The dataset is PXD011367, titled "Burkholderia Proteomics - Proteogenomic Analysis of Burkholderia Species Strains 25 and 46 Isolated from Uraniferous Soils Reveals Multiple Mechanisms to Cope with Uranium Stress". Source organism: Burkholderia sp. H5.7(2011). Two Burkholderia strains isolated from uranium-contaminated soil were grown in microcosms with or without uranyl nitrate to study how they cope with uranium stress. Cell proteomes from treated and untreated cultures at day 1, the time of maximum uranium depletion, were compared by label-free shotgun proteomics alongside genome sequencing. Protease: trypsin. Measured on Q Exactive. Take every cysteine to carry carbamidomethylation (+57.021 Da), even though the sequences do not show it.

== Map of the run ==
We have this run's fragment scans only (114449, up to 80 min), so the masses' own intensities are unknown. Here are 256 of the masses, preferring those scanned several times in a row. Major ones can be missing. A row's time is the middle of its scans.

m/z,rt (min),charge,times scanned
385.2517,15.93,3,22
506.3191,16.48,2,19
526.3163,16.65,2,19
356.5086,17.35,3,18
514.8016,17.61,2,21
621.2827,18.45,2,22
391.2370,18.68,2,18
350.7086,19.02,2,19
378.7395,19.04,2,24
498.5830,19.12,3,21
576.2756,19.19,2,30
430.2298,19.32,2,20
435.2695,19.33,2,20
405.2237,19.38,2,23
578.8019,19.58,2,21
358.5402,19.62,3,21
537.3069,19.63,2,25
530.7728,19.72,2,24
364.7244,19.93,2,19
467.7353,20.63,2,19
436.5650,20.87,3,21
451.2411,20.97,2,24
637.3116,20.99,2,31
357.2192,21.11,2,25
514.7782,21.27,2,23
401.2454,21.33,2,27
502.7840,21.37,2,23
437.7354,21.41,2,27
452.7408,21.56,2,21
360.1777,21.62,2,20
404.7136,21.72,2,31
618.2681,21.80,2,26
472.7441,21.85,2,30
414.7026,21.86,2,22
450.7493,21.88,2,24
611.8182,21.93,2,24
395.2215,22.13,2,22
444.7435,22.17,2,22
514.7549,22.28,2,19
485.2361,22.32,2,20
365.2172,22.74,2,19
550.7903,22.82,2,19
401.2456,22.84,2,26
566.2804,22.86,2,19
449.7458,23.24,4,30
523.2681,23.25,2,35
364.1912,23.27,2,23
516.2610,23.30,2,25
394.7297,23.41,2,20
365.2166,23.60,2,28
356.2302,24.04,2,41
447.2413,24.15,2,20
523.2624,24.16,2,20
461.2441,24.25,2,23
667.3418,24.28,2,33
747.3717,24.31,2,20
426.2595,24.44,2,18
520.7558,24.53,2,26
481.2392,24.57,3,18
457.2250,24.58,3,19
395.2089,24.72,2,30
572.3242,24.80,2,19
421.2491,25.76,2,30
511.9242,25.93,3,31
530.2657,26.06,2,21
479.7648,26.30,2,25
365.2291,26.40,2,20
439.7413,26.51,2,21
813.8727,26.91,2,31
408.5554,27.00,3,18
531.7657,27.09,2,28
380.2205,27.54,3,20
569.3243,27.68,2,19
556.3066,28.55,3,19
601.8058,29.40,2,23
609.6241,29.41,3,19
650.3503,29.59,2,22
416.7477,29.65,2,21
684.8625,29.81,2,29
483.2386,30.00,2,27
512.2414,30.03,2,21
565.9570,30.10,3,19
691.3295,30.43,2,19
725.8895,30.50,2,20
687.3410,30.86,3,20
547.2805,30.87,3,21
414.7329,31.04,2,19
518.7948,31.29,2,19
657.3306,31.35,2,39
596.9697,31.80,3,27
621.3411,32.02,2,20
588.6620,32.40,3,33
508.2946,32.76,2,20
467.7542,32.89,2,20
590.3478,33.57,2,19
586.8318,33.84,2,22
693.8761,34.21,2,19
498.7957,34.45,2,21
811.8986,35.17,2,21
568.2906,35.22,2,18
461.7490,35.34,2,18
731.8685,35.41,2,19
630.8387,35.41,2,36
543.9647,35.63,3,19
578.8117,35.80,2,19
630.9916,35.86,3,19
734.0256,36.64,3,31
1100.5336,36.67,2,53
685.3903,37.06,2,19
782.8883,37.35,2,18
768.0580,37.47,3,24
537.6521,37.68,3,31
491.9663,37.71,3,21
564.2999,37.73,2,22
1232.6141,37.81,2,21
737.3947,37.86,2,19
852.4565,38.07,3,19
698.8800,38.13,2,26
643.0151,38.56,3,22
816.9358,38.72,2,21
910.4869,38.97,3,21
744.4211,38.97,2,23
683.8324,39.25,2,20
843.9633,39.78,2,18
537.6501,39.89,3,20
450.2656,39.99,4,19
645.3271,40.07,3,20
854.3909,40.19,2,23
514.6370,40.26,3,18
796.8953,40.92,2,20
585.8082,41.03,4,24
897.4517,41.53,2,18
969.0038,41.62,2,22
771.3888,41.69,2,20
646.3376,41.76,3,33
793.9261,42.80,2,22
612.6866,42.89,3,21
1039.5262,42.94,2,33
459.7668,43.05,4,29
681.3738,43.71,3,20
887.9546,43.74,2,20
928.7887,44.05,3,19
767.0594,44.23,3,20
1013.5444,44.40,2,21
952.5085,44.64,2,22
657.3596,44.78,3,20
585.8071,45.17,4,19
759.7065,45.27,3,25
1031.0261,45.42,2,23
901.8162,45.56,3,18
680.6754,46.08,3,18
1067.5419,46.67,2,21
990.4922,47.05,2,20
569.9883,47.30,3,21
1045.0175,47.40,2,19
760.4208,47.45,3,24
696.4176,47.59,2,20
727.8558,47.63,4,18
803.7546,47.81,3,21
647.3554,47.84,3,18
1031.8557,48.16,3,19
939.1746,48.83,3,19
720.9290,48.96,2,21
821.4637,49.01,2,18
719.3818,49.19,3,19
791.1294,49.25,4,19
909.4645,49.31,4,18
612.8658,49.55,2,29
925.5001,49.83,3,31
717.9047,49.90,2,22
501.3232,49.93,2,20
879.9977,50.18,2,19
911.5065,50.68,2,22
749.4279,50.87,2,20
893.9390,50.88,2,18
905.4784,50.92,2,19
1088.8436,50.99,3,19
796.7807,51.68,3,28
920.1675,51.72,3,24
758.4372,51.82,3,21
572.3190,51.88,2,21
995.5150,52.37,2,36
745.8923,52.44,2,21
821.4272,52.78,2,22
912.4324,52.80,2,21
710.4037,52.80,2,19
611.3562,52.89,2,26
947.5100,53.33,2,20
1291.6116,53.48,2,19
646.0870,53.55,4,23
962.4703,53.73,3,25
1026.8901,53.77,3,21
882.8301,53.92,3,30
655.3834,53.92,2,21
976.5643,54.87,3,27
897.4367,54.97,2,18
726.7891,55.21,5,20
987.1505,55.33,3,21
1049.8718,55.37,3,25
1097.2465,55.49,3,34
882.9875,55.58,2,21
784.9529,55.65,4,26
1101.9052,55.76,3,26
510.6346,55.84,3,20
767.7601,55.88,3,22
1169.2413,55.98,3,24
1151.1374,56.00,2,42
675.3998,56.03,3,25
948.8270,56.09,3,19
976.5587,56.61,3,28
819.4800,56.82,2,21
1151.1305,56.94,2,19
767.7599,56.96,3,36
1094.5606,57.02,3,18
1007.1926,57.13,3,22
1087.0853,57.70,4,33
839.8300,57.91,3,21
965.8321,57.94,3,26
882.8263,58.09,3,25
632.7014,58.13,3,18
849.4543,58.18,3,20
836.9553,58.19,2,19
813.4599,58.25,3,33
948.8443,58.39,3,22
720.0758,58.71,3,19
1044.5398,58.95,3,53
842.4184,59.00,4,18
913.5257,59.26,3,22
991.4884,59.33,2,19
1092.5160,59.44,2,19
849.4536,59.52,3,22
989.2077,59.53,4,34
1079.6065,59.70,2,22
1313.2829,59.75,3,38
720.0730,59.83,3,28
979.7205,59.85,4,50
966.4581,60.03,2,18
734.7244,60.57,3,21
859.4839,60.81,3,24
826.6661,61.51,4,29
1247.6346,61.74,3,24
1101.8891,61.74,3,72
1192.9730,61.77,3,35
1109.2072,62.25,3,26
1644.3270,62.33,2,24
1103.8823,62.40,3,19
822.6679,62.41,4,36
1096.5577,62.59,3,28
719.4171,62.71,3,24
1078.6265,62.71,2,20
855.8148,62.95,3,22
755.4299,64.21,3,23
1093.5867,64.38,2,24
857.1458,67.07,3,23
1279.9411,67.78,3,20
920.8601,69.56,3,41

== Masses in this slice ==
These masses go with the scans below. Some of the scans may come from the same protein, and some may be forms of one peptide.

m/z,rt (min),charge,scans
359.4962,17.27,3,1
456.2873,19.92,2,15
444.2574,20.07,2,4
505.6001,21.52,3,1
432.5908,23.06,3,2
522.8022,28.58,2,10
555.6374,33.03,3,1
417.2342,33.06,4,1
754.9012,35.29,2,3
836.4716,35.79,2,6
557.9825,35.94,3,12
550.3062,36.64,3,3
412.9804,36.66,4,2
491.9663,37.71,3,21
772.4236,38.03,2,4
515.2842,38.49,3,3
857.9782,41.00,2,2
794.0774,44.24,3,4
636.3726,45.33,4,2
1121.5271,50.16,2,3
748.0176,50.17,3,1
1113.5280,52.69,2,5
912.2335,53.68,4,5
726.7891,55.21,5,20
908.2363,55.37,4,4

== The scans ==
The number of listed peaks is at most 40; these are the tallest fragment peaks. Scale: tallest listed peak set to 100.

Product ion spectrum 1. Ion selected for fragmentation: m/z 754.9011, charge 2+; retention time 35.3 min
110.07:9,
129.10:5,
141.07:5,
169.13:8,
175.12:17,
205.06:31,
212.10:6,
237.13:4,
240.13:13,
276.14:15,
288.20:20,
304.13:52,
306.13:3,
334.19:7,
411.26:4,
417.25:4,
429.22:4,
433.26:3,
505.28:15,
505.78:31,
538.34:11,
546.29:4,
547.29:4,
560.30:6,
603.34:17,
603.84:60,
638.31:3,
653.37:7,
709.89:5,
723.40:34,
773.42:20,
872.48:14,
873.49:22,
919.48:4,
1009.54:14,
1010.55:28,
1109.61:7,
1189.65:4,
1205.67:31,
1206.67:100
Fragment assignments: 110.07 is imm H, 141.07 is b2-64, 175.12 is y1, 205.06 is b2, 237.13 is int(VH), 240.13 is b3-64, 276.14 is a3, 288.20 is y2, 304.13 is b3, 334.19 is int(PVH), 417.25 is y3, 433.26 is int(VPVH), 505.28 is y8(2+), 546.29 is y4, 603.34 is y10(2+), 773.42 is y6, 872.48 is y7, 1009.54 is y8, 1205.67 is y10
Shortlist:
#1 M[+15.9949]GVPVHVNIEEIR (prob. 0.99)

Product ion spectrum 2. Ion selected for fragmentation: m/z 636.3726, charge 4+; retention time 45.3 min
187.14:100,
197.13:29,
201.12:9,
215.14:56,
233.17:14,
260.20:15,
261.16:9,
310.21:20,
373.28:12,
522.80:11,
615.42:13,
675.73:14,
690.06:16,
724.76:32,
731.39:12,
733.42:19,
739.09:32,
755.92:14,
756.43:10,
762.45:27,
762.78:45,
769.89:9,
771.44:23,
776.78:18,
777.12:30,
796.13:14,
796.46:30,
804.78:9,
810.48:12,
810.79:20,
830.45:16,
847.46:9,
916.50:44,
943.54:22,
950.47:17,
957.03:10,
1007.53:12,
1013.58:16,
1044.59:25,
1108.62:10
Fragment assignments: no assignments
Shortlist: no reliable match

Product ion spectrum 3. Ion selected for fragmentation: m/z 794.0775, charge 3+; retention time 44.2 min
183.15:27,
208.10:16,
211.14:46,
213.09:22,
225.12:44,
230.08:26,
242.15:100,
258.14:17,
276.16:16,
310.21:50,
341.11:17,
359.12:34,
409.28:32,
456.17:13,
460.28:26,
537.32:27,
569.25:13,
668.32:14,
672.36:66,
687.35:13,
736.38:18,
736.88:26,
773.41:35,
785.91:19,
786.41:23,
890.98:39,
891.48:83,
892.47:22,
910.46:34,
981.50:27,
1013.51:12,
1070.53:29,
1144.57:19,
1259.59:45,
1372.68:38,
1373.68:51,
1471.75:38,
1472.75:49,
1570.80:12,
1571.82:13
Fragment assignments: 183.15 is int(PL-28), 211.14 is int(PL), 213.09 is int(PD), 225.12 is b2-17, 230.08 is int(ND), 242.15 is b2, 258.14 is y2-18, 276.16 is y2, 310.21 is int(PLV), 341.11 is int(NDE-18), 359.12 is int(NDE), 409.28 is int(PLVV), 456.17 is int(NDEP), 460.28 is y4, 672.36 is y6, 736.38 is y13(2+), 736.88 is y13(2+) 13C, 773.41 is y7, 785.91 is y14(2+), 786.41 is y14(2+) 13C, 890.98 is y16(2+), 891.48 is y16(2+) 13C, 892.47 is y8-18, 910.46 is y8, 981.50 is y9, 1144.57 is y10, 1259.59 is y11, 1372.68 is y12, 1373.68 is y12 13C, 1471.75 is y13, 1472.75 is y13 13C, 1570.80 is y14, 1571.82 is y14 13C
Shortlist:
#1 LQNDEPLVVIDYAHTPDALEK (prob. 0.99)

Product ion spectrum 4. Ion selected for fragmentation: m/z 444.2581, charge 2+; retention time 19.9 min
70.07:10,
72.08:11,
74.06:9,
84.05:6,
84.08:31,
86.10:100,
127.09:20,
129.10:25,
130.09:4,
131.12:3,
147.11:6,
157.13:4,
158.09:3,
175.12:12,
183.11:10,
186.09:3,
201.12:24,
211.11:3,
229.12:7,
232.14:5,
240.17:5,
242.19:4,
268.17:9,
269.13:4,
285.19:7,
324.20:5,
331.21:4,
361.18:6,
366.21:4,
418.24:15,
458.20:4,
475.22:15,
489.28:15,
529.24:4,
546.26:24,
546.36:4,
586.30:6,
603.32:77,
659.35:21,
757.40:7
Fragment assignments: 72.08 is imm V, 86.10 is imm L/I, 158.09 is y1-17, 175.12 is y1, 186.09 is int(NA), 232.14 is y2, 268.17 is b2-17, 285.19 is b2, 331.21 is y3, 418.24 is y4, 489.28 is y5, 586.30 is y6-17, 603.32 is y6, 757.40 is y7-17
Shortlist:
#1 LK[+43.0058]NASVGR (prob. 0.80)
#2 [+43.0058]-LKNASVGR (prob. 0.10)

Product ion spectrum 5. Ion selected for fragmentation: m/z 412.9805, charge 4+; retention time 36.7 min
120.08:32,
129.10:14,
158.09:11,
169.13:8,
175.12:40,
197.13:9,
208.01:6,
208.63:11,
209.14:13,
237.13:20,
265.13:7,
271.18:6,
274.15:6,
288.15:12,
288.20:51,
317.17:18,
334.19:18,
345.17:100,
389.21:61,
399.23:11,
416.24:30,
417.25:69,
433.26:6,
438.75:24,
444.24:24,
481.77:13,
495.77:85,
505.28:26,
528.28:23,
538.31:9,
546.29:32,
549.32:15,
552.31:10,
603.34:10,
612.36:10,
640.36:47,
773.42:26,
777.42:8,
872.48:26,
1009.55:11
Against scan 1, the neutral mass is about 140.11 Da heavier. The peaks in common include that scan's y2, y3, y4, y6, y7, y8, y8(2+) and y10(2+). Shifted by that mass: scan 1's b2 to 345.17 (b3 here), b3 to 444.24 (b4 here).
Fragment assignments: 158.09 is y1-17, 169.13 is int(VP-28), 175.12 is y1, 197.13 is int(VP), 209.14 is int(VH-28), 237.13 is int(VH), 271.18 is y2-17, 288.15 is b2, 288.20 is y2, 317.17 is a3, 334.19 is int(PVH), 345.17 is b3, 389.21 is b7(2+), 399.23 is y3-18, 416.24 is a4, 417.25 is y3, 433.26 is int(VPVH), 438.75 is b8(2+), 444.24 is b4, 495.77 is b9(2+), 505.28 is y8(2+), 528.28 is y4-18, 546.29 is y4, 552.31 is b10(2+), 603.34 is y10(2+), 612.36 is a6, 640.36 is b6, 773.42 is y6, 777.42 is b7, 872.48 is y7, 1009.55 is y8
Shortlist:
#1 RMGVPVHVNIEEIR (prob. 0.99)

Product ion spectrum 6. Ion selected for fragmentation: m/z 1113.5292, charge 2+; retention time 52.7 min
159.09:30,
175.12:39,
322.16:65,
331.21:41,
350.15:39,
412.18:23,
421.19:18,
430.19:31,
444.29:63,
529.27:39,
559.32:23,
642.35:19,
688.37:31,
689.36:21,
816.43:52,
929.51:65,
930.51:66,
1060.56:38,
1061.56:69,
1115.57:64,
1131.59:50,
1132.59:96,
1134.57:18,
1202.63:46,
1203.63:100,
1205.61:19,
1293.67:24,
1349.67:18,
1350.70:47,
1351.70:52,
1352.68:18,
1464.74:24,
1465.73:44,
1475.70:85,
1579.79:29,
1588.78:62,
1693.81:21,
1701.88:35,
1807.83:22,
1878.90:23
Fragment assignments: 159.09 is imm W, 175.12 is y1, 322.16 is a2, 331.21 is y3, 350.15 is b2, 421.19 is b3, 444.29 is y4, 559.32 is y5, 688.37 is y6, 816.43 is y7, 929.51 is y8, 930.51 is y8 13C, 1060.56 is y9, 1131.59 is y10, 1202.63 is y11, 1349.67 is y12
Shortlist:
#1 WYANNNNFAAMLQEDIGVR (prob. 0.99)

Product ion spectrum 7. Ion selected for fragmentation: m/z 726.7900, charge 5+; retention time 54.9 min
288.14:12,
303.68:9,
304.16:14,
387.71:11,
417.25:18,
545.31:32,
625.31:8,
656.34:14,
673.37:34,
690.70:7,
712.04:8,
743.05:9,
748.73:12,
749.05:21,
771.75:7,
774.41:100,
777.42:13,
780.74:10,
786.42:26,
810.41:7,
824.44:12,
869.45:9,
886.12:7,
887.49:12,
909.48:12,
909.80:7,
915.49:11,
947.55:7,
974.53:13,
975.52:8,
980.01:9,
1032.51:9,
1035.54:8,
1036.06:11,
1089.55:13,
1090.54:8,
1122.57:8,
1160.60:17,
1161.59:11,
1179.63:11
Fragment assignments: 288.14 is b3, 304.16 is y2, 387.71 is y6(2+), 417.25 is y3, 545.31 is y4, 656.34 is y5-17, 673.37 is y5, 748.73 is b20(3+), 749.05 is b20(3+) 13C, 774.41 is y6, 786.42 is b21(3+), 886.12 is b24(3+), 887.49 is y7, 974.53 is y8, 1089.55 is y9, 1122.57 is b20(2+), 1160.60 is y10
Shortlist:
#1 MGVPVHVNIEEIRKPETDAQLIADSITQQLER (prob. 0.90)

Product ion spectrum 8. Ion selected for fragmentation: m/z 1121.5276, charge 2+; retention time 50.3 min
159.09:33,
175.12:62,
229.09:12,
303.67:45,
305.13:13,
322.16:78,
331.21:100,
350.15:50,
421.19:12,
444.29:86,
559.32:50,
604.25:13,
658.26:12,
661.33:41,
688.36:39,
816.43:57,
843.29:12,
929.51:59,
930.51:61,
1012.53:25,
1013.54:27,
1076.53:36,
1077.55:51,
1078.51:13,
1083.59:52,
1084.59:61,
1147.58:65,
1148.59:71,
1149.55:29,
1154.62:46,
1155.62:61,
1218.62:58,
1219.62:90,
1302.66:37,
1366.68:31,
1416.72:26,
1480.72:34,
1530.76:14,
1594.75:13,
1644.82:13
Relative to scan 6, this peptide measures about 16.00 Da heavier. Recurring here: scan 6's b3, y1, y3, y4, y5, y6, y7 and y8. Shifted by that mass: scan 6's y10 to 1147.58, y11 to 1218.62.
Fragment assignments: 159.09 is imm W, 175.12 is y1, 229.09 is int(NN), 322.16 is a2, 331.21 is y3, 350.15 is b2, 421.19 is b3, 444.29 is y4, 559.32 is y5, 688.36 is y6, 816.43 is y7, 929.51 is y8, 930.51 is y8 13C, 1076.53 is y9, 1147.58 is y10, 1148.59 is y10 13C, 1154.62 is y11-64, 1155.62 is y11-64 13C, 1218.62 is y11
Shortlist:
#1 WYANNNNFAAM[+15.9949]LQEDIGVR (prob. 0.99)

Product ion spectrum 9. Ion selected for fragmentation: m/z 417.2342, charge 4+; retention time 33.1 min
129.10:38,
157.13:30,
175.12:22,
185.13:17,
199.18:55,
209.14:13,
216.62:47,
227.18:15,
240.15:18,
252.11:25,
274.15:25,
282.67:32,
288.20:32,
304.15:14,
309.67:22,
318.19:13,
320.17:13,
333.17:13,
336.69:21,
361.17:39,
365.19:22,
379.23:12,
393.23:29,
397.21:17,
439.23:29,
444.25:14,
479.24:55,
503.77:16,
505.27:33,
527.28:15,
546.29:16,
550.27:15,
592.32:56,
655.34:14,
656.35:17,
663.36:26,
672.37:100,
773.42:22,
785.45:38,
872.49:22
Fragment assignments: 175.12 is y1, 240.15 is b2-64, 288.20 is y2, 304.15 is b2, 333.17 is a3, 361.17 is b3, 397.21 is b7(2+), 503.77 is b9(2+), 546.29 is y4, 656.35 is b6, 672.37 is y12-18(2+), 773.42 is y6, 872.49 is y7
Shortlist:
#1 RM[+15.9949]GVPVHVNIEEIR selected as M+1 (prob. 0.90)

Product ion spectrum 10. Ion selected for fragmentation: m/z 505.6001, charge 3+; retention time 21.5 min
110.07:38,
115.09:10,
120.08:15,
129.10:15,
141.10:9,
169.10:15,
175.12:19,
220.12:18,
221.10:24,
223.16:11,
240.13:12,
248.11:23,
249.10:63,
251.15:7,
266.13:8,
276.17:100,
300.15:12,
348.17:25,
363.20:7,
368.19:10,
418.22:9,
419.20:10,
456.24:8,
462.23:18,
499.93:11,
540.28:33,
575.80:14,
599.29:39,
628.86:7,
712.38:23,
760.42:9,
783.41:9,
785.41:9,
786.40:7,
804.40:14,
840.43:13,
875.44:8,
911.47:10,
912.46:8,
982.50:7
Fragment assignments: 110.07 is imm H, 141.10 is int(AP-28), 169.10 is int(AP), 175.12 is y1, 223.16 is int(LH-28), 240.13 is int(APA), 248.11 is b2-18, 249.10 is b2-17, 251.15 is int(LH), 266.13 is b2, 276.17 is y2, 300.15 is y5(2+), 348.17 is b3-17, 368.19 is int(PAAQ), 418.22 is b4-18, 419.20 is b4-17, 456.24 is y8(2+), 462.23 is y4, 499.93 is prec-17(3+), 540.28 is y10(2+), 575.80 is y11(2+), 599.29 is y5, 712.38 is y6, 785.41 is b8-18, 840.43 is y7, 911.47 is y8, 982.50 is y9
Shortlist:
#1 QHVAPAAQLHADTR (prob. 0.99)

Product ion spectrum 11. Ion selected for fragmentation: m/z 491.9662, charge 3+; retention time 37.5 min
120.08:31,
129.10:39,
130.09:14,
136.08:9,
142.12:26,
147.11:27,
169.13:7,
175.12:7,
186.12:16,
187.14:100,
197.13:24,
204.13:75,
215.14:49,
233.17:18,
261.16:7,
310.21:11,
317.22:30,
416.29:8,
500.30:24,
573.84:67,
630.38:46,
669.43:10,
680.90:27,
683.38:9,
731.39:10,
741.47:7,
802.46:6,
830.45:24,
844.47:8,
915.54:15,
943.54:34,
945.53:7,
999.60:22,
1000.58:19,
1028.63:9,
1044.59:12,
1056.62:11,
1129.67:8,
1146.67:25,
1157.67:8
Fragment assignments: 120.08 is imm F, 129.10 is y1-18, 130.09 is y1-17, 147.11 is y1, 186.12 is y2-18, 187.14 is a2, 197.13 is b2-18, 204.13 is y2, 215.14 is b2, 233.17 is int(IF-28), 261.16 is int(IF), 310.21 is b3-18, 317.22 is y3, 416.29 is y4, 500.30 is y10(2+), 573.84 is y11(2+), 630.38 is y12(2+), 669.43 is y7, 680.90 is y13(2+), 999.60 is y10, 1129.67 is a11, 1146.67 is y11, 1157.67 is b11
Shortlist:
#1 ITIFSSRPGVVIGK (prob. 0.99)

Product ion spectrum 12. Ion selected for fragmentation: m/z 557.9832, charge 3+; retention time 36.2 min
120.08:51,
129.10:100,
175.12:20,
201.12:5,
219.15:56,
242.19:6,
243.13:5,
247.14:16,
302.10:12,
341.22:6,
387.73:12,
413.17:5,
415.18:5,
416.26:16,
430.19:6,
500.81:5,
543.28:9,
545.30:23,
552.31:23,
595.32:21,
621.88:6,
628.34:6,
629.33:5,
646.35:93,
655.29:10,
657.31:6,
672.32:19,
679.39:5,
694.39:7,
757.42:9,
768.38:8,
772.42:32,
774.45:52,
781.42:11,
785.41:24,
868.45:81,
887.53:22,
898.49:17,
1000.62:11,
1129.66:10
Fragment assignments: 175.12 is y1, 242.19 is int(LK), 243.13 is int(IE), 302.10 is int(GED), 387.73 is y6(2+), 413.17 is b4-17, 415.18 is int(GEDI), 416.26 is y3, 430.19 is b4, 500.81 is y8(2+), 543.28 is b5, 545.30 is y4, 552.31 is prec-17(3+), 621.88 is y10(2+), 628.34 is y5-18, 629.33 is y5-17, 646.35 is y5, 655.29 is b6-17, 672.32 is b6, 679.39 is y11(2+), 757.42 is y6-17, 768.38 is b7-17, 772.42 is y13(2+), 774.45 is y6, 785.41 is b7, 887.53 is y7, 898.49 is b8, 1000.62 is y8, 1129.66 is y9
Shortlist:
#1 KGEDIELLKTELQR (prob. 0.99)
Apparently also in the isolation window: FVSSVSSFVR/2 at m/z 557.80, with 247.14 is b2, 595.32 is y5, 694.39 is y6, 781.42 is y7, 868.45 is y8

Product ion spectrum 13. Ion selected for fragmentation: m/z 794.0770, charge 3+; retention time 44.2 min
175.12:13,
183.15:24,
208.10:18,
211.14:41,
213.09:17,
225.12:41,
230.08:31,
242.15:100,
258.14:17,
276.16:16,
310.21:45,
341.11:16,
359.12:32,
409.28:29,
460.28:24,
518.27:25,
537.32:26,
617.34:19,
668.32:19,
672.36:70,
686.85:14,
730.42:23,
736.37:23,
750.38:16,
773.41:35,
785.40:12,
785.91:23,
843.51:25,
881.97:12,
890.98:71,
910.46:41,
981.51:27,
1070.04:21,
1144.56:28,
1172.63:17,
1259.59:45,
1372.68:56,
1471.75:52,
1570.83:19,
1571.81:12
Same precursor as scan 3 and at about the same time. Shared peaks include scan 3's y10, y11, y12, y13, y13(2+), y14, y14(2+) and y16(2+).
Fragment assignments: 183.15 is int(PL-28), 211.14 is int(PL), 213.09 is int(PD), 225.12 is b2-17, 230.08 is int(ND), 242.15 is b2, 258.14 is y2-18, 276.16 is y2, 310.21 is int(PLV), 341.11 is int(NDE-18), 359.12 is int(NDE), 409.28 is int(PLVV), 460.28 is y4, 672.36 is y6, 686.85 is y12(2+), 736.37 is y13(2+), 773.41 is y7, 785.91 is y14(2+), 881.97 is y16-18(2+), 890.98 is y16(2+), 910.46 is y8, 981.51 is y9, 1070.04 is y19(2+), 1144.56 is y10, 1259.59 is y11, 1372.68 is y12, 1471.75 is y13, 1570.83 is y14
Shortlist:
#1 LQNDEPLVVIDYAHTPDALEK (prob. 0.99)

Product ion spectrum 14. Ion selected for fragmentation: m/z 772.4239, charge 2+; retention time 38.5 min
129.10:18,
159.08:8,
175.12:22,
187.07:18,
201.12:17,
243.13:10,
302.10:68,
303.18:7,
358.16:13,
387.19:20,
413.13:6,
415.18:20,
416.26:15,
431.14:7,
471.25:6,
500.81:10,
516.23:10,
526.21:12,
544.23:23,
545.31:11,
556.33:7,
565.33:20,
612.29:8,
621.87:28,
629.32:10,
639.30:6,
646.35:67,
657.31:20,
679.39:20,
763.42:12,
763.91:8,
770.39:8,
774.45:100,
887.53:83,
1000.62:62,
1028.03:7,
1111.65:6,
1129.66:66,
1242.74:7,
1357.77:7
Compared with scan 12, this peptide measures about 128.09 Da lighter. The peaks in common include that scan's y5, y6, y7, y8, y8(2+), y9, y10(2+) and y11(2+). Shifted by that mass: scan 12's b4 to 302.10 (b3 here), b5 to 415.18 (b4 here), b6 to 544.23 (b5 here), b7 to 657.31 (b6 here), b8 to 770.39 (b7 here).
Fragment assignments: 159.08 is a2, 175.12 is y1, 187.07 is b2, 243.13 is int(IE), 302.10 is b3, 303.18 is y2, 358.16 is int(EDI), 387.19 is a4, 415.18 is b4, 416.26 is y3, 471.25 is int(DIEL), 500.81 is y8(2+), 516.23 is a5, 526.21 is b5-18, 544.23 is b5, 545.31 is y4, 556.33 is y9-18(2+), 565.33 is y9(2+), 621.87 is y10(2+), 629.32 is a6, 639.30 is b6-18, 646.35 is y5, 657.31 is b6, 679.39 is y11(2+), 763.42 is prec-18(2+), 763.91 is prec-17(2+), 770.39 is b7, 774.45 is y6, 887.53 is y7, 1000.62 is y8, 1111.65 is y9-18, 1129.66 is y9, 1242.74 is y10, 1357.77 is y11
Shortlist:
#1 GEDIELLKTELQR (prob. 0.99)

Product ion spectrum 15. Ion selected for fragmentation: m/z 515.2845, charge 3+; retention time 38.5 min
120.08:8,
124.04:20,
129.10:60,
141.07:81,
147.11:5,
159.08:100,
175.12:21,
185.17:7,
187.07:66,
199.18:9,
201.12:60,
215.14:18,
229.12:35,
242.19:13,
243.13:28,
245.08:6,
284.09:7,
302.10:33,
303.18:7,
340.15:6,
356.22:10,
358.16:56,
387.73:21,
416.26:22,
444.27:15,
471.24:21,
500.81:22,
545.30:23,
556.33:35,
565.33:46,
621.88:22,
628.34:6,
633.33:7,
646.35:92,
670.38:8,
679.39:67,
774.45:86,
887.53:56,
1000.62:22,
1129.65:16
Same neutral mass as scan 14, at another charge and at about the same time. Recurring here: scan 14's y6, y7, y8, y8(2+), y9, y9(2+), y10(2+) and y11(2+).
Fragment assignments: 159.08 is a2, 175.12 is y1, 187.07 is b2, 201.12 is int(DI-28), 215.14 is int(IE-28), 229.12 is int(DI), 242.19 is int(LK), 243.13 is int(IE), 245.08 is int(ED), 284.09 is b3-18, 302.10 is b3, 303.18 is y2, 340.15 is int(EDI-18), 356.22 is int(IEL), 358.16 is int(EDI), 387.73 is y6(2+), 416.26 is y3, 444.27 is y7(2+), 471.24 is int(DIEL), 500.81 is y8(2+), 545.30 is y4, 556.33 is y9-18(2+), 565.33 is y9(2+), 621.88 is y10(2+), 628.34 is y5-18, 646.35 is y5, 670.38 is y11-18(2+), 679.39 is y11(2+), 774.45 is y6, 887.53 is y7, 1000.62 is y8, 1129.65 is y9
Shortlist:
#1 GEDIELLKTELQR (prob. 0.99)

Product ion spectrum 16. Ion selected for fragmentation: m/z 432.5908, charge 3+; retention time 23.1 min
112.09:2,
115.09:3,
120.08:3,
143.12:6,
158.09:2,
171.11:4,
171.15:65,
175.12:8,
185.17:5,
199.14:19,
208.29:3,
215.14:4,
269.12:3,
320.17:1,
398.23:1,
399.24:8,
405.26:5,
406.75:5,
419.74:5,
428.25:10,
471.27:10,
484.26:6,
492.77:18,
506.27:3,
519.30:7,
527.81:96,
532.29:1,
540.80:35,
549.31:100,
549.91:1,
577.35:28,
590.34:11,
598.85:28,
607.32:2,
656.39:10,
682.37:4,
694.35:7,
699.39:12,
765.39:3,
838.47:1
Fragment assignments: 112.09 is imm R-17, 158.09 is y1-17, 171.15 is a2, 175.12 is y1, 199.14 is b2, 399.24 is int(IER), 419.74 is y7-17(2+), 428.25 is y7(2+), 484.26 is y8-17(2+), 492.77 is y8(2+), 540.80 is y9-17(2+), 549.31 is y9(2+), 590.34 is y10-17(2+), 598.85 is y10(2+), 682.37 is y6-17, 699.39 is y6, 838.47 is y7-17
Shortlist:
#1 VVIERPAK[+43.0058]NAR (prob. 0.55)

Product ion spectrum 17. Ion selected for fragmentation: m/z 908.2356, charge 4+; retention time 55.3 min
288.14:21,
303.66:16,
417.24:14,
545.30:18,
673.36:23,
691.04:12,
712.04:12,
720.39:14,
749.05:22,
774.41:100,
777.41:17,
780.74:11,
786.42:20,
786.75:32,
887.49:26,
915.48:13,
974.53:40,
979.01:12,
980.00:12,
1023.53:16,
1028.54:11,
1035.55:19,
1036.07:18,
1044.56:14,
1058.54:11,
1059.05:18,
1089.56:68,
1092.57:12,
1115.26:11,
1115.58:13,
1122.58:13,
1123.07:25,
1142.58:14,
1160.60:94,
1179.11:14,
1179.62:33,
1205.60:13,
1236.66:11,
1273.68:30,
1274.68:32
Same neutral mass as scan 7, at another charge and at about the same time. The peaks in common include scan 7's y3, y4, y5, y6, y7, y8, y9 and y10.
Fragment assignments: 288.14 is b3, 417.24 is y3, 545.30 is y4, 673.36 is y5, 720.39 is b7, 774.41 is y6, 786.42 is b21(3+), 786.75 is b21(3+) 13C, 887.49 is y7, 974.53 is y8, 1058.54 is b19(2+), 1059.05 is b19(2+) 13C, 1089.56 is y9, 1122.58 is b20(2+), 1123.07 is b20(2+) 13C, 1142.58 is y10-18, 1160.60 is y10, 1179.11 is b21(2+), 1179.62 is b21(2+) 13C, 1205.60 is b11, 1273.68 is y11, 1274.68 is y11 13C
Shortlist:
#1 MGVPVHVNIEEIRKPETDAQLIADSITQQLER (prob. 0.90)

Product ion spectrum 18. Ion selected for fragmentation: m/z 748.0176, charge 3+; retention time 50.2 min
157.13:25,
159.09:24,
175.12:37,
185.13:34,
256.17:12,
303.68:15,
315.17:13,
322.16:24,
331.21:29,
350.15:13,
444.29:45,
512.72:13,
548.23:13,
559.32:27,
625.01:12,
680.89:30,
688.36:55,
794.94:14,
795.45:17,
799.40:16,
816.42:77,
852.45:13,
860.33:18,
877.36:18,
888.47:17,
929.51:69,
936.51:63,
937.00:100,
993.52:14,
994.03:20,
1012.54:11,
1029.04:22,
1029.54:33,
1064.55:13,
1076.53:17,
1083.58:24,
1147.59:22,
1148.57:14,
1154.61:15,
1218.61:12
Same neutral mass as scan 8, at another charge and at about the same time. Recurring here: that scan's y3, y4, y5, y6, y7, y8, y9 and y11.
Fragment assignments: 159.09 is imm W, 175.12 is y1, 322.16 is a2, 331.21 is y3, 350.15 is b2, 444.29 is y4, 559.32 is y5, 688.36 is y6, 799.40 is y7-17, 816.42 is y7, 860.33 is b7-17, 877.36 is b7, 929.51 is y8, 1012.54 is y9-64, 1076.53 is y9, 1083.58 is y10-64, 1218.61 is y11
Shortlist:
#1 WYANNNNFAAM[+15.9949]LQEDIGVR (prob. 0.99)

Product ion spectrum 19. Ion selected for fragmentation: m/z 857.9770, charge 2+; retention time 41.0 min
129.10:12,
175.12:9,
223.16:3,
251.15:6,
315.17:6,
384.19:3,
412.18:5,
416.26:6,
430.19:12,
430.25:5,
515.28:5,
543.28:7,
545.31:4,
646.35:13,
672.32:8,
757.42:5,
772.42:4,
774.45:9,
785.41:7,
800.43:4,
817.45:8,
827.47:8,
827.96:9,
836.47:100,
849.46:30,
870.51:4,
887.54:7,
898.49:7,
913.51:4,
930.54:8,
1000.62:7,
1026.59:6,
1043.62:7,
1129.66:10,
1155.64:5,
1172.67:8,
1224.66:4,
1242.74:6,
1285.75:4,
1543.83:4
Relative to scan 12, the neutral mass is about 43.01 Da heavier. Recurring here: scan 12's b5, b6, b7, b8, y1, y3, y4 and y5. Shifted by that mass: scan 12's y6 to 817.45, y7 to 930.54, y8 to 1043.62, y9 to 1172.67.
Fragment assignments: 175.12 is y1, 315.17 is b3, 412.18 is b4-18, 416.26 is y3, 515.28 is a5, 543.28 is b5, 545.31 is y4, 646.35 is y5, 672.32 is b6, 785.41 is b7, 800.43 is y6-17, 817.45 is y6, 849.46 is prec-17(2+), 898.49 is b8, 913.51 is y7-17, 930.54 is y7, 1026.59 is y8-17, 1043.62 is y8, 1155.64 is y9-17, 1172.67 is y9, 1285.75 is y10
Shortlist:
#1 KGEDIELLK[+43.0058]TELQR (prob. 0.90)

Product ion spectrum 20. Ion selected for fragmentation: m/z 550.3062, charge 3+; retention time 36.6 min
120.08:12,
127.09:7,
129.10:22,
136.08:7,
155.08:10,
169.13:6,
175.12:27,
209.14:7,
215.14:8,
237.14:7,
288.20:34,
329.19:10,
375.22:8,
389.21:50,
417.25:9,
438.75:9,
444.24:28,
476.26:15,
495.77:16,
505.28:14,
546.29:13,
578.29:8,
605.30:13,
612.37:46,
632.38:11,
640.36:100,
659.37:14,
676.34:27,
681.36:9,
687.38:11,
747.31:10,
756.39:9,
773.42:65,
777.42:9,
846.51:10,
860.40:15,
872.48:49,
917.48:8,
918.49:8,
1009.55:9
The same neutral mass as scan 5, in a different charge state and at about the same time. The peaks in common include scan 5's y1, y2, y3, y4, y6, y7, y8 and y8(2+).
Fragment assignments: 175.12 is y1, 209.14 is int(VH-28), 237.14 is int(VH), 288.20 is y2, 389.21 is b7(2+), 417.25 is y3, 438.75 is b8(2+), 444.24 is b4, 495.77 is b9(2+), 505.28 is y8(2+), 546.29 is y4, 612.37 is a6, 640.36 is b6, 659.37 is y5, 681.36 is b12(2+), 756.39 is y6-17, 773.42 is y6, 777.42 is b7, 872.48 is y7, 1009.55 is y8
Shortlist:
#1 RMGVPVHVNIEEIR (prob. 0.99)

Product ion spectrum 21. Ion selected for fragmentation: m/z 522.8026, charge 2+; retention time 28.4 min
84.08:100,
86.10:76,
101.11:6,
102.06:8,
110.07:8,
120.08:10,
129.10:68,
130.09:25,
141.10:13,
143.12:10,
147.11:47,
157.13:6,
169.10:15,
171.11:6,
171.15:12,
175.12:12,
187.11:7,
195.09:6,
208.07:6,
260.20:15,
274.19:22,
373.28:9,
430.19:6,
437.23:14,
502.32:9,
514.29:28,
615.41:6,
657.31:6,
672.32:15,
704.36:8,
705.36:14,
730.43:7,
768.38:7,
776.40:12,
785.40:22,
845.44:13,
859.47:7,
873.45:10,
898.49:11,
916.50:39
Relative to scan 12, this peptide measures about 627.34 Da lighter. The peaks in common include that scan's b4, b6, b7 and b8. Moved by the same mass: that scan's y6 to 147.11 (y1 here), y7 to 260.20 (y2 here), y8 to 373.28 (y3 here), y9 to 502.32 (y4 here).
Fragment assignments: 84.08 is imm K-17, 86.10 is imm L/I, 101.11 is a1, 102.06 is imm E, 129.10 is y1-18, 130.09 is y1-17, 147.11 is y1, 169.10 is b2-17, 260.20 is y2, 373.28 is y3, 430.19 is b4, 502.32 is y4, 514.29 is prec-17(2+), 615.41 is y5, 672.32 is b6, 730.43 is y6, 768.38 is b7-17, 785.40 is b7, 859.47 is y7, 898.49 is b8, 916.50 is y8
Shortlist:
#1 KGEDIELLK (prob. 0.99)

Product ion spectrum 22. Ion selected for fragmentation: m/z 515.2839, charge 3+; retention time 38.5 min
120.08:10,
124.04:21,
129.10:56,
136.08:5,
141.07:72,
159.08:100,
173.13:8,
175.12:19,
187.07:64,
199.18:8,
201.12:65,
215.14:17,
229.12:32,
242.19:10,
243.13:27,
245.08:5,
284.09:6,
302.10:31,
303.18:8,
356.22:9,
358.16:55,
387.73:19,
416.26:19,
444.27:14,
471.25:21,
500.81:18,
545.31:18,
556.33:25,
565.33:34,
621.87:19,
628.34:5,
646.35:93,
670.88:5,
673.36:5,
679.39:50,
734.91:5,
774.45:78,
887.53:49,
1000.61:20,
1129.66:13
The same precursor as scan 15 and at about the same time. The peaks in common include that scan's y7, y7(2+), y8, y8(2+), y9, y9(2+), y10(2+) and y11(2+).
Fragment assignments: 159.08 is a2, 175.12 is y1, 187.07 is b2, 201.12 is int(DI-28), 215.14 is int(IE-28), 229.12 is int(DI), 242.19 is int(LK), 243.13 is int(IE), 245.08 is int(ED), 284.09 is b3-18, 302.10 is b3, 303.18 is y2, 356.22 is int(IEL), 358.16 is int(EDI), 387.73 is y6(2+), 416.26 is y3, 444.27 is y7(2+), 471.25 is int(DIEL), 500.81 is y8(2+), 545.31 is y4, 556.33 is y9-18(2+), 565.33 is y9(2+), 621.87 is y10(2+), 628.34 is y5-18, 646.35 is y5, 670.88 is y11-17(2+), 679.39 is y11(2+), 734.91 is y12-18(2+), 774.45 is y6, 887.53 is y7, 1000.61 is y8, 1129.66 is y9
Shortlist:
#1 GEDIELLKTELQR (prob. 0.99)

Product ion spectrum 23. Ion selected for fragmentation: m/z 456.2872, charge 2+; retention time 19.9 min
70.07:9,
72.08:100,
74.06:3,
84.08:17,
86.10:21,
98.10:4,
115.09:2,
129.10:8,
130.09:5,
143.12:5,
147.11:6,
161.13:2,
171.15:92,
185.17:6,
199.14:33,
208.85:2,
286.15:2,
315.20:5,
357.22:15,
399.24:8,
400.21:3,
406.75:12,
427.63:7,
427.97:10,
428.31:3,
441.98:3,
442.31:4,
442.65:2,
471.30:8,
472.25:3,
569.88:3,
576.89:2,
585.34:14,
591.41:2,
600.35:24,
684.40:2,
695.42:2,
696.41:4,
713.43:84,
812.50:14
Fragment assignments: 70.07 is imm P, 72.08 is imm V, 84.08 is imm K-17, 86.10 is imm L/I, 129.10 is y1-18, 130.09 is y1-17, 147.11 is y1, 171.15 is a2, 199.14 is b2, 286.15 is int(ER), 315.20 is y3, 357.22 is y6(2+), 399.24 is int(IER), 406.75 is y7(2+), 471.30 is y4, 600.35 is y5, 695.42 is y6-18, 696.41 is y6-17, 713.43 is y6, 812.50 is y7
Shortlist:
#1 VVIERPAK (prob. 0.99)

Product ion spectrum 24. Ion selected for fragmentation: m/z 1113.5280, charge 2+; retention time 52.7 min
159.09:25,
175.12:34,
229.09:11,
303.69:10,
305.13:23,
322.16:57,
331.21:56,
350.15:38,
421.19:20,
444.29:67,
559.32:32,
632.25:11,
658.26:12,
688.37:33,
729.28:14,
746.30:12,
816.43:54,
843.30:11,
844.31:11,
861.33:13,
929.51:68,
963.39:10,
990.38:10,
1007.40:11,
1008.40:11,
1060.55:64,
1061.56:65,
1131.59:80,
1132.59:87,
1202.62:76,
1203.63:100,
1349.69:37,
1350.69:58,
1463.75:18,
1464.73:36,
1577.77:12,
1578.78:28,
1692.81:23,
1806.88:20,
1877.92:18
Same precursor as scan 6 and at about the same time. Shared peaks include scan 6's y5, y6, y7, y8, y9, y10, y11 and y12.
Fragment assignments: 159.09 is imm W, 175.12 is y1, 229.09 is int(NN), 322.16 is a2, 331.21 is y3, 350.15 is b2, 421.19 is b3, 444.29 is y4, 559.32 is y5, 632.25 is b5-17, 688.37 is y6, 746.30 is b6-17, 816.43 is y7, 929.51 is y8, 1007.40 is b8-17, 1008.40 is b8-17 13C, 1060.55 is y9, 1061.56 is y9 13C, 1131.59 is y10, 1132.59 is y10 13C, 1202.62 is y11, 1203.63 is y11 13C, 1349.69 is y12, 1350.69 is y12 13C, 1463.75 is y13, 1577.77 is y14
Shortlist:
#1 WYANNNNFAAMLQEDIGVR (prob. 0.99)

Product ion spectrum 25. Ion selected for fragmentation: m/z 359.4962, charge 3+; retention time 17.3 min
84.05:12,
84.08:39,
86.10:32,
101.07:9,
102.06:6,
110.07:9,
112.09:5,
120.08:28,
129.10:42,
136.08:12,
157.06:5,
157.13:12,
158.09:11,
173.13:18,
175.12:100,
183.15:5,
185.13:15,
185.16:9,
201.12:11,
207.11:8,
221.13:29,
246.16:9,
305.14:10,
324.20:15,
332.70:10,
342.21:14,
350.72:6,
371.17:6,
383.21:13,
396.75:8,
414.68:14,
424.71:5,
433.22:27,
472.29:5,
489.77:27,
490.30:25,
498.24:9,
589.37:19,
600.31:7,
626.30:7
Fragment assignments: 84.05 is imm Q-17, 101.07 is imm Q, 110.07 is imm H, 112.09 is imm R-17, 120.08 is imm F, 158.09 is y1-17, 175.12 is y1, 221.13 is a2, 246.16 is y2, 305.14 is y5-17(2+), 371.17 is y6(2+), 383.21 is y3, 414.68 is y7(2+), 498.24 is y4, 626.30 is y5
Shortlist:
#1 TFSDQDHAR (prob. 0.99)

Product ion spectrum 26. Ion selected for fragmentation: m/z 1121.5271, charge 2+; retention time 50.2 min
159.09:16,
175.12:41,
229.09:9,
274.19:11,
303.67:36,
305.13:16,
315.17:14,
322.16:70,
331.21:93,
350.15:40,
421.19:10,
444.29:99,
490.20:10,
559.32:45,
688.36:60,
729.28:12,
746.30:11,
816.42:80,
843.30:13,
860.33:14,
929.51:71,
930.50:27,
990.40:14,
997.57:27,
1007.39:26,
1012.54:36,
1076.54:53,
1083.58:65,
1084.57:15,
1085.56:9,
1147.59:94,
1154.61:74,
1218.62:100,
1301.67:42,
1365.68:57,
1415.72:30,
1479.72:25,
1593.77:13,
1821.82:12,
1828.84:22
Same precursor as scan 8 and at about the same time. Recurring here: scan 8's y4, y5, y6, y7, y8, y9, y10 and y11.
Fragment assignments: 159.09 is imm W, 175.12 is y1, 229.09 is int(NN), 274.19 is y2, 322.16 is a2, 331.21 is y3, 350.15 is b2, 421.19 is b3, 444.29 is y4, 490.20 is int(NNNF), 559.32 is y5, 688.36 is y6, 816.42 is y7, 860.33 is b7-17, 929.51 is y8, 1007.39 is b8-17, 1012.54 is y9-64, 1076.54 is y9, 1083.58 is y10-64, 1147.59 is y10, 1154.61 is y11-64, 1218.62 is y11, 1365.68 is y12, 1479.72 is y13, 1593.77 is y14
Shortlist:
#1 WYANNNNFAAM[+15.9949]LQEDIGVR (prob. 0.99)

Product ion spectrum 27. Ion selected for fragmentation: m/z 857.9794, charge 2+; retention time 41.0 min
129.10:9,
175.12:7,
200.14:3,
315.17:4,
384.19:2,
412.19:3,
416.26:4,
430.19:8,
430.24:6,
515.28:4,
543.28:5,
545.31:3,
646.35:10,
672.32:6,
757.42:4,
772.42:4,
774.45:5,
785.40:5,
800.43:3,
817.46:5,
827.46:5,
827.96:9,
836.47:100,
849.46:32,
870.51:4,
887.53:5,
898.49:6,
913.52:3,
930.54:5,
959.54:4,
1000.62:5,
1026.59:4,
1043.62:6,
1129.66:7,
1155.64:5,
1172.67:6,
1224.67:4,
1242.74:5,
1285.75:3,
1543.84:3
Same precursor as scan 19 and at about the same time. Shared peaks include that scan's y3, y4, y5, y6, y7, y8, y9 and y10.
Fragment assignments: 175.12 is y1, 315.17 is b3, 412.19 is b4-18, 416.26 is y3, 430.19 is b4, 515.28 is a5, 543.28 is b5, 545.31 is y4, 646.35 is y5, 672.32 is b6, 785.40 is b7, 800.43 is y6-17, 817.46 is y6, 849.46 is prec-17(2+), 898.49 is b8, 913.52 is y7-17, 930.54 is y7, 1026.59 is y8-17, 1043.62 is y8, 1155.64 is y9-17, 1172.67 is y9, 1285.75 is y10
Shortlist:
#1 KGEDIELLK[+43.0058]TELQR (prob. 0.90)

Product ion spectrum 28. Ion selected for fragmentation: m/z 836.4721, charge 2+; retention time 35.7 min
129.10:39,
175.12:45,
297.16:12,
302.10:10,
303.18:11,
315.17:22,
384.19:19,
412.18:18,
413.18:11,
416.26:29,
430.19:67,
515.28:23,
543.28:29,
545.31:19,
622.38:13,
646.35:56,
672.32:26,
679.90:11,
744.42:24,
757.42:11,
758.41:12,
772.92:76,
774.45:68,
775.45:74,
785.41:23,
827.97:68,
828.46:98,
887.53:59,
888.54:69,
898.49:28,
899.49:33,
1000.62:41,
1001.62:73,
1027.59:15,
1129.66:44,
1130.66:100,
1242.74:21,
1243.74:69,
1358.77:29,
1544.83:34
Same neutral mass as scan 12, in a different charge state and at about the same time. Recurring here: that scan's y1, y3, y4, y5, y6, y7, y8 and y9.
Fragment assignments: 175.12 is y1, 297.16 is b3-18, 302.10 is int(GED), 303.18 is y2, 315.17 is b3, 412.18 is b4-18, 416.26 is y3, 430.19 is b4, 515.28 is a5, 543.28 is b5, 545.31 is y4, 646.35 is y5, 672.32 is b6, 757.42 is y6-17, 774.45 is y6, 785.41 is b7, 887.53 is y7, 898.49 is b8, 1000.62 is y8, 1129.66 is y9, 1242.74 is y10
Shortlist:
#1 KGEDIELLKTELQR (prob. 0.99)

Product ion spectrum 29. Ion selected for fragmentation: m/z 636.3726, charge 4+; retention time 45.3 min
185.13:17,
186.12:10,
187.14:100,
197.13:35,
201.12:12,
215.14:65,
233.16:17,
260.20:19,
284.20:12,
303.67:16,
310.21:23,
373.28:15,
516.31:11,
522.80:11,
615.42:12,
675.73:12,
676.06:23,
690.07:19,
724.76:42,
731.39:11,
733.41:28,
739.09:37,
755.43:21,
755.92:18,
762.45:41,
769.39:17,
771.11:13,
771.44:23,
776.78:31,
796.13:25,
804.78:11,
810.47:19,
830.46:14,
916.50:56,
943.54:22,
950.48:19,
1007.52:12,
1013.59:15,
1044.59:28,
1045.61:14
Fragment assignments: no assignments
Shortlist: no peptide assigned

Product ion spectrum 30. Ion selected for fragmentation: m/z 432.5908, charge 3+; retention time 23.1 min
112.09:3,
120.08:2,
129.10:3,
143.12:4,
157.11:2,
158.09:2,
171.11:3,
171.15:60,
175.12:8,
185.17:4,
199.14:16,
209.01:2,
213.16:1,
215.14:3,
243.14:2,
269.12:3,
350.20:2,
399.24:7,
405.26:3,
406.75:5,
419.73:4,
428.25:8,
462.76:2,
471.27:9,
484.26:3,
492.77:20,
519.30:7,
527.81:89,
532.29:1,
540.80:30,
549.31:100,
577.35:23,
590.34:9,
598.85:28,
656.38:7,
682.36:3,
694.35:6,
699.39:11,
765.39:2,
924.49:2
Against scan 23, the neutral mass is about 384.19 Da heavier. Shared peaks include that scan's b2. Moved by the same mass, divided by the ion's charge: that scan's y3 to 699.39 (y6 here), y6(2+) to 549.31 (y9(2+) here), y7(2+) to 598.85 (y10(2+) here).
Fragment assignments: 112.09 is imm R-17, 157.11 is y1-18, 158.09 is y1-17, 171.15 is a2, 175.12 is y1, 185.17 is int(VI-28), 199.14 is b2, 213.16 is int(VI), 215.14 is int(IE-28), 243.14 is int(IE), 350.20 is y6(2+), 399.24 is int(IER), 419.73 is y7-17(2+), 428.25 is y7(2+), 484.26 is y8-17(2+), 492.77 is y8(2+), 540.80 is y9-17(2+), 549.31 is y9(2+), 590.34 is y10-17(2+), 598.85 is y10(2+), 682.36 is y6-17, 699.39 is y6
Shortlist:
#1 VVIERPAK[+43.0058]NAR (prob. 0.55)

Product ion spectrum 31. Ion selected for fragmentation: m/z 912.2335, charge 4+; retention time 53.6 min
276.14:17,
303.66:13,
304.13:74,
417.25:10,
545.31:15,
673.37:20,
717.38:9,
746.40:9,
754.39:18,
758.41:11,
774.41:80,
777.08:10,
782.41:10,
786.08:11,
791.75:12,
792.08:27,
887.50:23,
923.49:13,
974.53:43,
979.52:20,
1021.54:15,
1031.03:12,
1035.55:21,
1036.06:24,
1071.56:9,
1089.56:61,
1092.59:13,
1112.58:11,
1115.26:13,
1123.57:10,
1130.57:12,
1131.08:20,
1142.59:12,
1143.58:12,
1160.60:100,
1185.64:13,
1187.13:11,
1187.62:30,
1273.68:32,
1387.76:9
Compared with scan 7, this peptide measures about 15.99 Da heavier. The peaks in common include scan 7's y3, y4, y5, y6, y7, y8, y9 and y10. Shifted by that mass, divided by the ion's charge: that scan's b3 to 304.13, b20(2+) to 1130.57, b21(3+) to 791.75.
Fragment assignments: 276.14 is a3, 304.13 is b3, 417.25 is y3, 545.31 is y4, 673.37 is y5, 774.41 is y6, 791.75 is b21(3+), 792.08 is b21(3+) 13C, 887.50 is y7, 974.53 is y8, 1031.03 is b18(2+), 1071.56 is y9-18, 1089.56 is y9, 1130.57 is b20(2+), 1131.08 is b20(2+) 13C, 1142.59 is y10-18, 1143.58 is y10-18 13C, 1160.60 is y10, 1187.13 is b21(2+), 1273.68 is y11
Shortlist:
#1 M[+15.9949]GVPVHVNIEEIRKPETDAQLIADSITQQLER (prob. 0.90)

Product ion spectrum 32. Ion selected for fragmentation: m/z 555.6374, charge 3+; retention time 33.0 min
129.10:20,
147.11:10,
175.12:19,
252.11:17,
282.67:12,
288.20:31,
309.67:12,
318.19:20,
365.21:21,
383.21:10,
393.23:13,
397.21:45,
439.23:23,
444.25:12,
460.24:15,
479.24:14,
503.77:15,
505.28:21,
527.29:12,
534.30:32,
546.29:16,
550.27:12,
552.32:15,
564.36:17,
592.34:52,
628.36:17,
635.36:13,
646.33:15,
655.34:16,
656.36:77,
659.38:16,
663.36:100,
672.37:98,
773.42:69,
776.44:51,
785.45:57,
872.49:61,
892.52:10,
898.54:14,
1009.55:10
Relative to scan 20, the neutral mass is about 15.99 Da heavier. The peaks in common include scan 20's y1, y2, y4, y5, y6, y7, y8 and y8(2+). Shifted by that mass, divided by the ion's charge: that scan's b4 to 460.24, b6 to 656.36, b7(2+) to 397.21, b9(2+) to 503.77.
Fragment assignments: 175.12 is y1, 288.20 is y2, 397.21 is b7(2+), 460.24 is b4, 503.77 is b9(2+), 505.28 is y8(2+), 534.30 is prec-64(3+), 546.29 is y4, 628.36 is a6, 656.36 is b6, 659.38 is y5, 773.42 is y6, 872.49 is y7, 1009.55 is y8
Shortlist:
#1 RM[+15.9949]GVPVHVNIEEIR (prob. 0.99)

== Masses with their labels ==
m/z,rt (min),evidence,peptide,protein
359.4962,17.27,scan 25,TFSDQDHAR,murE
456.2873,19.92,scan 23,VVIERPAK,rpsC
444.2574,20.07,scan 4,LK[+43.0058]NASVGR (site uncertain),rpsC
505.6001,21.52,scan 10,QHVAPAAQLHADTR,murE
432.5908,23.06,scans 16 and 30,VVIERPAK[+43.0058]NAR (uncertain),"rpsC, if the peptide is right"
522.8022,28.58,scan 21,KGEDIELLK,rpsC
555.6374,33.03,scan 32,RM[+15.9949]GVPVHVNIEEIR,rpsC
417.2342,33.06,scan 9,RM[+15.9949]GVPVHVNIEEIR selected as M+1,rpsC
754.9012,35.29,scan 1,M[+15.9949]GVPVHVNIEEIR,rpsC
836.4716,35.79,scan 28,KGEDIELLKTELQR,rpsC
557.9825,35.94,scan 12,KGEDIELLKTELQR,rpsC
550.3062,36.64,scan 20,RMGVPVHVNIEEIR,rpsC
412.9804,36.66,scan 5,RMGVPVHVNIEEIR,rpsC
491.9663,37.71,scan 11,ITIFSSRPGVVIGK,rpsC
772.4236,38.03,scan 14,GEDIELLKTELQR,rpsC
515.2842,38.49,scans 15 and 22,GEDIELLKTELQR,rpsC
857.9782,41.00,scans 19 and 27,KGEDIELLK[+43.0058]TELQR,rpsC
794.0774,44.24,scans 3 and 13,LQNDEPLVVIDYAHTPDALEK,murE
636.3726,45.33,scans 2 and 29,unlabelled,-
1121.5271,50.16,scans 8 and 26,WYANNNNFAAM[+15.9949]LQEDIGVR,a variant or close relative of rpsC
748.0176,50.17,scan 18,WYANNNNFAAM[+15.9949]LQEDIGVR,a variant or close relative of rpsC
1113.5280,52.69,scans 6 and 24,WYANNNNFAAMLQEDIGVR,a variant or close relative of rpsC
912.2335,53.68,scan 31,M[+15.9949]GVPVHVNIEEIRKPETDAQLIADSITQQLER,rpsC
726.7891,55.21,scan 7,MGVPVHVNIEEIRKPETDAQLIADSITQQLER,rpsC
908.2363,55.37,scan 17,MGVPVHVNIEEIRKPETDAQLIADSITQQLER,rpsC

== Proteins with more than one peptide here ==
- Scans 1, 4, 5, 6, 7, 8, 9, 11, 12, 14, 15, 17, 18, 19, 20, 21, 22, 23, 24, 26, 27, 28, 31 and 32: 10 peptides of Small ribosomal subunit protein uS3 (rpsC, A0A106DIP4, Burkholderia ubonensis) or of its close relatives. Scans 16 and 30 may belong here too.
- Scans 3, 10, 13 and 25: 3 peptides of UDP-N-acetylmuramoyl-L-alanyl-D-glutamate--2,6-diaminopimelate ligase (murE, A0AAQ0JHZ6, Burkholderia cepacia). These scans cover residues 23-36, 353-373 and 489-497 of its 512 residues.